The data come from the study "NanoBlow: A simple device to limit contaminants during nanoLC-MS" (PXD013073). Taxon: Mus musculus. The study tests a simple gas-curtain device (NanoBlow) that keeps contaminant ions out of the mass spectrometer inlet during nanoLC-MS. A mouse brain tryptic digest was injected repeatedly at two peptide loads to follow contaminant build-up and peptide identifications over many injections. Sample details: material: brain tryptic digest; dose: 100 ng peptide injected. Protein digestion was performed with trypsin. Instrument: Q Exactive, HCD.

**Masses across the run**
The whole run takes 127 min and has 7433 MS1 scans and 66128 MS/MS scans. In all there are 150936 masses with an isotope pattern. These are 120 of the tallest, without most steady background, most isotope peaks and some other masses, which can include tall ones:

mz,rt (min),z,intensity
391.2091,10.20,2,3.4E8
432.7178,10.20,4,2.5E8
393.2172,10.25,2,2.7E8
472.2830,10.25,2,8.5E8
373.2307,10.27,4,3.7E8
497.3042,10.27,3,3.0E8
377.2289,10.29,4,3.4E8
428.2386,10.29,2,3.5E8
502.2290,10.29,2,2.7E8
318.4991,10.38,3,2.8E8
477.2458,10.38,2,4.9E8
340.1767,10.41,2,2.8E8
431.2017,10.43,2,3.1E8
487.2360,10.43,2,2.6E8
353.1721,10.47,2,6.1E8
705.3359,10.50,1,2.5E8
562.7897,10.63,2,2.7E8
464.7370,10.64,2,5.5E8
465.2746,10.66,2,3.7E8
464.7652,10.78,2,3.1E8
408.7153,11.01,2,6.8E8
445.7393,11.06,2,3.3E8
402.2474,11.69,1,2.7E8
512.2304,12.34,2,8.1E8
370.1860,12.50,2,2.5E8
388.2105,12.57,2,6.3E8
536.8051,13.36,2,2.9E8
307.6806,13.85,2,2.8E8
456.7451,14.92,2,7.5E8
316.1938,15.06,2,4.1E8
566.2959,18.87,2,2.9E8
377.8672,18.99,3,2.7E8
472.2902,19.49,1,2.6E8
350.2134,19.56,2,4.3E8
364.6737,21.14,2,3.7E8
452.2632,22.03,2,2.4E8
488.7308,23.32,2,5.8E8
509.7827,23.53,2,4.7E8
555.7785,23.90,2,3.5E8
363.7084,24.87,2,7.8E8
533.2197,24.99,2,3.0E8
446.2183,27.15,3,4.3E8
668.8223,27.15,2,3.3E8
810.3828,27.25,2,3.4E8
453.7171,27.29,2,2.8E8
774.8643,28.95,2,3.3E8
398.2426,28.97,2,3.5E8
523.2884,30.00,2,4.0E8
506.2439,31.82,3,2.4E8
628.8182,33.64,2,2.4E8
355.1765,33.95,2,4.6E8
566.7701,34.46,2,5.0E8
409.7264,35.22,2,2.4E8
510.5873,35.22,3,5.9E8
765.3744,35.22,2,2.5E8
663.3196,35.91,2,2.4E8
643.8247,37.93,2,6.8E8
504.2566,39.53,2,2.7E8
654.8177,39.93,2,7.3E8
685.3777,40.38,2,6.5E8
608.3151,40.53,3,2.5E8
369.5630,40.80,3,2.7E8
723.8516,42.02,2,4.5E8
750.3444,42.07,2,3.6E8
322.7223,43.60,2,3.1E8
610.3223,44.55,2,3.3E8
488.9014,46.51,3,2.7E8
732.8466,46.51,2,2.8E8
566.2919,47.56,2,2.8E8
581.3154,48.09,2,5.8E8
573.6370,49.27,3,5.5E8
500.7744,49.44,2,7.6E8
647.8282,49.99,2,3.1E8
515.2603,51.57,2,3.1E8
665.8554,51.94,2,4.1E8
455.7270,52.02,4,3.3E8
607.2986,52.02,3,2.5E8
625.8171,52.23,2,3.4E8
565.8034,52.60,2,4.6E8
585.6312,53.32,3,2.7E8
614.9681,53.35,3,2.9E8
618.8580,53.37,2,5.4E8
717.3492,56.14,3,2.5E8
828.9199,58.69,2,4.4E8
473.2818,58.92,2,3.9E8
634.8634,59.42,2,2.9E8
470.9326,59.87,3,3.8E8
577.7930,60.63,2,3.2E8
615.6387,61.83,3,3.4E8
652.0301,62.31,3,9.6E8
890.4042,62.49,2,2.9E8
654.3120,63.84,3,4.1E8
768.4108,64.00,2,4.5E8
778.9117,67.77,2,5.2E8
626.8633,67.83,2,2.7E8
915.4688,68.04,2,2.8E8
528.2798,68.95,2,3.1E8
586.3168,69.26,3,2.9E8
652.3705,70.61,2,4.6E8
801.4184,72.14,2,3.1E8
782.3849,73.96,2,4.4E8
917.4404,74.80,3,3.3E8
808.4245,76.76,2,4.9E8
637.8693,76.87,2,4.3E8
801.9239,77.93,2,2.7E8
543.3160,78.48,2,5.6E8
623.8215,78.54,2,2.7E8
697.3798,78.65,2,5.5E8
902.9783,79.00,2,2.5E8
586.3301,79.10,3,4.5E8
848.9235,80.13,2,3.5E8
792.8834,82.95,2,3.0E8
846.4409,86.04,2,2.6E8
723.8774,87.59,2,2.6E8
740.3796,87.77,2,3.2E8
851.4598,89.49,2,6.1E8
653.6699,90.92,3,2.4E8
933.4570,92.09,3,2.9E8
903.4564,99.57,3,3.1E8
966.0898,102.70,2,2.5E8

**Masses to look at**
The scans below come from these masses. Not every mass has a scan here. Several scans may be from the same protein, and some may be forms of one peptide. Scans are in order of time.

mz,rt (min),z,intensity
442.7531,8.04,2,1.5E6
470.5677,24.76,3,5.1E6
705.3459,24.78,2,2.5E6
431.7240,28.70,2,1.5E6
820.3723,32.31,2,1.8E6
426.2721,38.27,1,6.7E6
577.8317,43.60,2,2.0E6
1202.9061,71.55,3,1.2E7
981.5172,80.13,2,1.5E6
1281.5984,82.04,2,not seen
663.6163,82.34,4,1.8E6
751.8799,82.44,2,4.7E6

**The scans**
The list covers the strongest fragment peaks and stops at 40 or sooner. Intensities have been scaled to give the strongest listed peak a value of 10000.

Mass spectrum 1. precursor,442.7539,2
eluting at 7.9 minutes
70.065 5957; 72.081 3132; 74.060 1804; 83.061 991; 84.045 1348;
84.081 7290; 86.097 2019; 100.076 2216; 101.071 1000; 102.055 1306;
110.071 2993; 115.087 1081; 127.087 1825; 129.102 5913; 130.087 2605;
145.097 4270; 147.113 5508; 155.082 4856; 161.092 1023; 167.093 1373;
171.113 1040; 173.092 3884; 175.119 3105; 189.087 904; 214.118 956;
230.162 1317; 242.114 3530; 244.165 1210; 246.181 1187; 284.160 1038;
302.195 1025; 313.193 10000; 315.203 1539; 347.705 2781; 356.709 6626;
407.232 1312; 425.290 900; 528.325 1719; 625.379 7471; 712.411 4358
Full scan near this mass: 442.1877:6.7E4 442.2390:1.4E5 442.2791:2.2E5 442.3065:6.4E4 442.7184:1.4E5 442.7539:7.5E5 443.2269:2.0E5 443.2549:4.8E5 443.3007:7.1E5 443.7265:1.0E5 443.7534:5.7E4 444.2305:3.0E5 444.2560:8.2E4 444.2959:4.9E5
Assignment: ATSPQRPK (prob. 99%)
Peak annotations: 313.193: y5^2 | 625.379: y5 | 84.081: imm. K-17 | 356.709: y6^2 | 70.065: imm. P | 129.102: y1-18 | 147.113: y1 | 155.082: b2-18 | 712.411: y6 | 145.097: a2 | 173.092: b2 | 242.114: b3-18 | 347.705: y6-18^2 | 130.087: y1-17 | 74.060: imm. T | 528.325: y4 | 84.045: imm. Q-17 | 407.232: y7^2 | 244.165: y2 | 161.092: int TS-28 | 101.071: imm. Q | 189.087: int TS

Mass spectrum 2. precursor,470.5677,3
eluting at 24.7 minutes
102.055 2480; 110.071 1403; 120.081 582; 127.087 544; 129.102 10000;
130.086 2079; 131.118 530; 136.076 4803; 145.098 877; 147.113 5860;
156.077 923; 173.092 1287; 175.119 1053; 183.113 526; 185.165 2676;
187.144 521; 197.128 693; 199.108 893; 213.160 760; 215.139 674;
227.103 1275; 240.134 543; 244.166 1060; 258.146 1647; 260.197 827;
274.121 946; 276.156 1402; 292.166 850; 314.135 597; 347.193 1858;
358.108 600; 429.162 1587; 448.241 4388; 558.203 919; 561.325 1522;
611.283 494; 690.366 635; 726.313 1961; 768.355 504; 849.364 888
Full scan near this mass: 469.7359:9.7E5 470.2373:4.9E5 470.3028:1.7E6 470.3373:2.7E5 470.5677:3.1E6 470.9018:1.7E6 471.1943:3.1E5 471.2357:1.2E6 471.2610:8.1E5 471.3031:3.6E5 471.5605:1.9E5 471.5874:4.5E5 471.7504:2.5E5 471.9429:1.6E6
Assignment: YKPESDELTAEK (prob. 99%)
Peak annotations: 129.102: y1-18 | 147.113: y1 | 136.076: imm. Y | 448.241: y4 | 102.055: imm. E | 130.086: y1-17 | 347.193: y3 | 258.146: y2-18 | 429.162: int PESD | 561.325: y5 | 276.156: y2 | 173.092: int TA | 227.103: int PE | 558.203: int PESDE | 199.108: int PE-28 | 849.364: b7 | 145.098: int TA-28 | 292.166: b2 | 197.128: int LT-18 | 215.139: int LT | 690.366: y6 | 314.135: int PES | 187.144: int LT-28

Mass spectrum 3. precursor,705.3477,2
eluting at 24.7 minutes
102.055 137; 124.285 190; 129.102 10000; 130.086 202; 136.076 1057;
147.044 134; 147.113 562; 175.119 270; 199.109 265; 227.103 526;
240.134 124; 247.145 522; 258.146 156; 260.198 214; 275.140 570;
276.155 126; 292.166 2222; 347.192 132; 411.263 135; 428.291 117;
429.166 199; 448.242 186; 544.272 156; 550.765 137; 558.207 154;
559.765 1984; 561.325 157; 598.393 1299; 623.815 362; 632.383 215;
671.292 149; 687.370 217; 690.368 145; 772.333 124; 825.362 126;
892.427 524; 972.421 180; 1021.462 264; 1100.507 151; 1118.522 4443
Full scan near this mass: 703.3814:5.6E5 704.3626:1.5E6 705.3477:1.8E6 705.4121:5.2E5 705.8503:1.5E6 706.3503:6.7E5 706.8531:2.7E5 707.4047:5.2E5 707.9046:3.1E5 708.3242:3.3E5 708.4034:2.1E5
Same neutral mass as scan 2, at another charge and at about the same time. Recurring here: that scan's b2, y1, y2, y3, y4, y5 and y6.
Assignment: YKPESDELTAEK (prob. 99%)
Peak annotations: 129.102: y1-18 | 1118.522: y10 | 292.166: b2 | 559.765: y10^2 | 136.076: imm. Y | 275.140: b2-17 | 147.113: y1 | 227.103: int PE | 892.427: y8 | 623.815: y11^2 | 199.109: int PE-28 | 1021.462: y9 | 130.086: y1-17 | 448.242: y4 | 561.325: y5 | 258.146: y2-18 | 558.207: int PESDE | 1100.507: y10-18 | 671.292: int PESDEL | 690.368: y6 | 550.765: y10-18^2 | 102.055: imm. E | 347.192: y3 | 276.155: y2

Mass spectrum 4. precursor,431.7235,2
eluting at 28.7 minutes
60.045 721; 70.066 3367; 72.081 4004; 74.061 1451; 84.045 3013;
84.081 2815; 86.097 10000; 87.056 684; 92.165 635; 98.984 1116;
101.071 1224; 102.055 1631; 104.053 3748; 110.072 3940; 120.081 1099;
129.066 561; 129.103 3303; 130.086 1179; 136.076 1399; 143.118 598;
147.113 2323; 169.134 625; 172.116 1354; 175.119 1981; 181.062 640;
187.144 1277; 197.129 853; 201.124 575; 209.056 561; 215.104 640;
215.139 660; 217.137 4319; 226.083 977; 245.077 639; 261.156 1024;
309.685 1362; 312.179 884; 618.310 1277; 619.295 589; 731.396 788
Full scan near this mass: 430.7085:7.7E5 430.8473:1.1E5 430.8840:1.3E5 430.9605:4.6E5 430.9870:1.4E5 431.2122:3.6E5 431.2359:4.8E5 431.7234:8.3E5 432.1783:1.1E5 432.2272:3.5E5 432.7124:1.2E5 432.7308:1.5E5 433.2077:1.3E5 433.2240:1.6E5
Assignment: MIDELNK (prob. 95%)
Peak annotations: 86.097: imm. L/I | 217.137: a2 | 104.053: imm. M | 129.103: y1-18 | 84.045: imm. E-18 | 84.081: imm. K-17 | 147.113: y1 | 102.055: imm. E | 618.310: y5 | 130.086: y1-17 | 261.156: y2 | 731.396: y6 | 87.056: imm. N

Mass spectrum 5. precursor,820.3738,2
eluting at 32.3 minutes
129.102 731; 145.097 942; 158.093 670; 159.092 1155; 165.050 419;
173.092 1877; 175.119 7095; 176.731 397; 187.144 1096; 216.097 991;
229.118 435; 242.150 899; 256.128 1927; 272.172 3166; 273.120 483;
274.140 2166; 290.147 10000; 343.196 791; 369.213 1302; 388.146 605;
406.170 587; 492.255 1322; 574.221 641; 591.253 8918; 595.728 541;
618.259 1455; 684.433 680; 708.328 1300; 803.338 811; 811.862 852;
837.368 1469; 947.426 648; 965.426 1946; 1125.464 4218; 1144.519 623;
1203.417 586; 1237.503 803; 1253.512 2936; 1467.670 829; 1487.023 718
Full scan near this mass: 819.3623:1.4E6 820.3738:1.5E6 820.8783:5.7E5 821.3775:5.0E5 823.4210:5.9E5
Assignment: TATLQC[Carbamidomethyl]QESEGYPR (prob. 99%)
Peak annotations: 175.119: y1 | 1125.464: y9 | 272.172: y2 | 1253.512: y10 | 274.140: b3 | 965.426: y8 | 256.128: b3-18 | 173.092: b2 | 837.368: y7 | 618.259: y10-18^2 | 492.255: y4 | 369.213: b4-18 | 708.328: y6 | 145.097: a2 | 242.150: int LQ | 811.862: prec-17^2 | 1467.670: y12 | 343.196: int TLQ | 158.093: y1-17 | 947.426: y8-18

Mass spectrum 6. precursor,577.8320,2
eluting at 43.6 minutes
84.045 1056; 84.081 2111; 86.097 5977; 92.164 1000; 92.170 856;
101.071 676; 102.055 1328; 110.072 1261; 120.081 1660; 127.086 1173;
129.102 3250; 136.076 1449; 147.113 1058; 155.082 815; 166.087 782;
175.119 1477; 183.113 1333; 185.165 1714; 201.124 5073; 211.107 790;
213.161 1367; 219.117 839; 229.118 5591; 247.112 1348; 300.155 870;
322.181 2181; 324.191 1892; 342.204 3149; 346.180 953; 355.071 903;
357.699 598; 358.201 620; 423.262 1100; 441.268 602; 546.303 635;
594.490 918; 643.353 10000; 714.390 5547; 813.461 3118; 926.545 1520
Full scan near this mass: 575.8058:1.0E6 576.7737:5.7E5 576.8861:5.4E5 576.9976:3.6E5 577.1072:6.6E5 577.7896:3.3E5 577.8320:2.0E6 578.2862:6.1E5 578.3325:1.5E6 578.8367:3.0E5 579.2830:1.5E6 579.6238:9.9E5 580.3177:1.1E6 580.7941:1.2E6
Assignment: EVLVAPGVSQR (prob. 99%)
Peak annotations: 643.353: y6 | 86.097: imm. L/I | 229.118: b2 | 714.390: y7 | 201.124: a2 | 342.204: b3 | 813.461: y8 | 322.181: y6^2 | 324.191: b3-18 | 185.165: int VL-28 | 926.545: y9 | 175.119: y1 | 213.161: int VL | 102.055: a1 | 127.086: int PG-28 | 423.262: b4-18 | 84.045: imm. E-18 | 155.082: int PG | 211.107: b2-18 | 101.071: imm. Q | 546.303: y5 | 441.268: b4 | 357.699: y7^2

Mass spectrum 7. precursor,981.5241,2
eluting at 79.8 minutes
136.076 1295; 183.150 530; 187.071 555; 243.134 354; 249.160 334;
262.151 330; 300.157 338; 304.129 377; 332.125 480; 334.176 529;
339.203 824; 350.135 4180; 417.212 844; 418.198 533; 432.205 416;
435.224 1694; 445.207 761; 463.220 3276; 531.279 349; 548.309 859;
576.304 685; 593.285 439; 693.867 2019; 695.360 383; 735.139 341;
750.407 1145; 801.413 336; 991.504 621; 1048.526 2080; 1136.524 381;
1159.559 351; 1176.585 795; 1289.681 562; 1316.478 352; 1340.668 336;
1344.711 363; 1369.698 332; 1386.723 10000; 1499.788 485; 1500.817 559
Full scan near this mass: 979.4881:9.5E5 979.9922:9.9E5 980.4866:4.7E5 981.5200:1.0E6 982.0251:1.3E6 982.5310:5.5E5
Assignment: EGYIIPLQGPSLTTTESR (prob. 99%)
Peak annotations: 1386.723: y13 | 350.135: b3 | 463.220: b4 | 1048.526: y10 | 693.867: y13^2 | 435.224: a4 | 136.076: imm. Y | 750.407: y14^2 | 548.309: a5 | 339.203: int PLQ | 1176.585: y11 | 445.207: b4-18 | 576.304: b5 | 991.504: y9 | 1289.681: y12 | 187.071: b2 | 334.176: int GYI | 332.125: b3-18 | 593.285: y5 | 1159.559: y11-17 | 1369.698: y13-17 | 262.151: y2

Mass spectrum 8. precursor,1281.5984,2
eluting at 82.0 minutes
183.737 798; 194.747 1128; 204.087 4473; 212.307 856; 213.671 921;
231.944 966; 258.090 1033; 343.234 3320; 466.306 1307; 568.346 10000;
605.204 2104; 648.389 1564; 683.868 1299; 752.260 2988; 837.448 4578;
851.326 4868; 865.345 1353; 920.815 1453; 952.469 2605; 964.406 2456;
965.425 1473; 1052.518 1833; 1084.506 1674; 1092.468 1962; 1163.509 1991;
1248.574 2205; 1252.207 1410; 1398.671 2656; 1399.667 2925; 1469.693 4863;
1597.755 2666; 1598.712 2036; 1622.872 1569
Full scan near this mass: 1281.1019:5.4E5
Assignment: DPC[Carbamidomethyl]SYEVLQASDIMDGPDPGAPVK at M+1 (prob. 90%)
Peak annotations: 568.346: y6 | 851.326: b7 | 1469.693: y15 | 837.448: y9 | 343.234: y3 | 752.260: b6 | 1399.667: y14 13C | 1597.755: y16 | 1398.671: y14 | 952.469: y10 | 964.406: b8 | 605.204: b5-18 | 1163.509: b10 | 1092.468: b9 | 258.090: int PC[Carbamidomethyl]

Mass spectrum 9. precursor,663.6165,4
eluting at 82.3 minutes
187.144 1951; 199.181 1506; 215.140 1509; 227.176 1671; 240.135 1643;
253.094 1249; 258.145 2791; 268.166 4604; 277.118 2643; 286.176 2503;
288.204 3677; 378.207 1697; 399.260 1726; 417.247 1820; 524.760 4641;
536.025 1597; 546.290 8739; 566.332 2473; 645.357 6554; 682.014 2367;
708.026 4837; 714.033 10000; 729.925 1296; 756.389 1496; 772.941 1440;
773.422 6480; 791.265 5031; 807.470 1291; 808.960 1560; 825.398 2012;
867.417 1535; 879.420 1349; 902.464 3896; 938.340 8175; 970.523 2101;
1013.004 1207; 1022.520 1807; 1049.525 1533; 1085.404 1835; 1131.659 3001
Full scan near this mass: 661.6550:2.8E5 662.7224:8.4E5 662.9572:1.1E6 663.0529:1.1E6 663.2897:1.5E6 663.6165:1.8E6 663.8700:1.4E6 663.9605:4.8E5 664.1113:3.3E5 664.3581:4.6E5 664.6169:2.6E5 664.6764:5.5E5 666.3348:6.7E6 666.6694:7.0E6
Assignment: unknown

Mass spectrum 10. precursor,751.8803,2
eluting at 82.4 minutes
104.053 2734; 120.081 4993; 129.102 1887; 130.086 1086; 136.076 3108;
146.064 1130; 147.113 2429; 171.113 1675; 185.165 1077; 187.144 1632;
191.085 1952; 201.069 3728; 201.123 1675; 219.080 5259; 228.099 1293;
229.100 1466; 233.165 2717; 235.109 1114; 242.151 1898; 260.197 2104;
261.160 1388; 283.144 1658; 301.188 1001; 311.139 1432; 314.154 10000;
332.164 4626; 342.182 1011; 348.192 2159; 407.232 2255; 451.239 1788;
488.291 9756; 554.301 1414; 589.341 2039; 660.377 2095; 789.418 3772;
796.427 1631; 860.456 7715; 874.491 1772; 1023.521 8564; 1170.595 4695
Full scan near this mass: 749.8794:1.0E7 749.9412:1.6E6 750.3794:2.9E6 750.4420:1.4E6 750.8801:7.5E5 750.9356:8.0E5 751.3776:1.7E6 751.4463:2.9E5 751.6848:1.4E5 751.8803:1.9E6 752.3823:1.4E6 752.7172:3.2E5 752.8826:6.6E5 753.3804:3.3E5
Assignment: SSASFNIIEFPYK (prob. 90%)
Peak annotations: 120.081: imm. F | 136.076: imm. Y | 147.113: y1 | 407.232: y3 | 129.102: y1-18 | 796.427: y6 | 554.301: y4 | 228.099: b3-18 | 130.086: y1-17

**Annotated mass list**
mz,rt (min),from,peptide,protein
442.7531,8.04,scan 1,ATSPQRPK,Mobp
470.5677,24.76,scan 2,YKPESDELTAEK,P4hb
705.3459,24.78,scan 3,YKPESDELTAEK,P4hb
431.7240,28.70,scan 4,MIDELNK,Phactr1 (or a close relative)
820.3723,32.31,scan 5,TATLQC[Carbamidomethyl]QESEGYPR,Jam3
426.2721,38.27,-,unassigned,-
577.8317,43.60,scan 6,EVLVAPGVSQR,Cadps2
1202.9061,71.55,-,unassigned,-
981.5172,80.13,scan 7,EGYIIPLQGPSLTTTESR,Gaa
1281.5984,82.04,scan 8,DPC[Carbamidomethyl]SYEVLQASDIMDGPDPGAPVK at M+1,Phactr1
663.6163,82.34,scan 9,unassigned,-
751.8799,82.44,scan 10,SSASFNIIEFPYK,Itgav

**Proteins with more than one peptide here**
- Scans 4 and 8: 2 peptides of Phosphatase and actin regulator 1 (Phactr1, Q2M3X8). These scans cover residues 205-228 and 312-318 of its 580 residues. 1 of the peptides could also come from a close relative.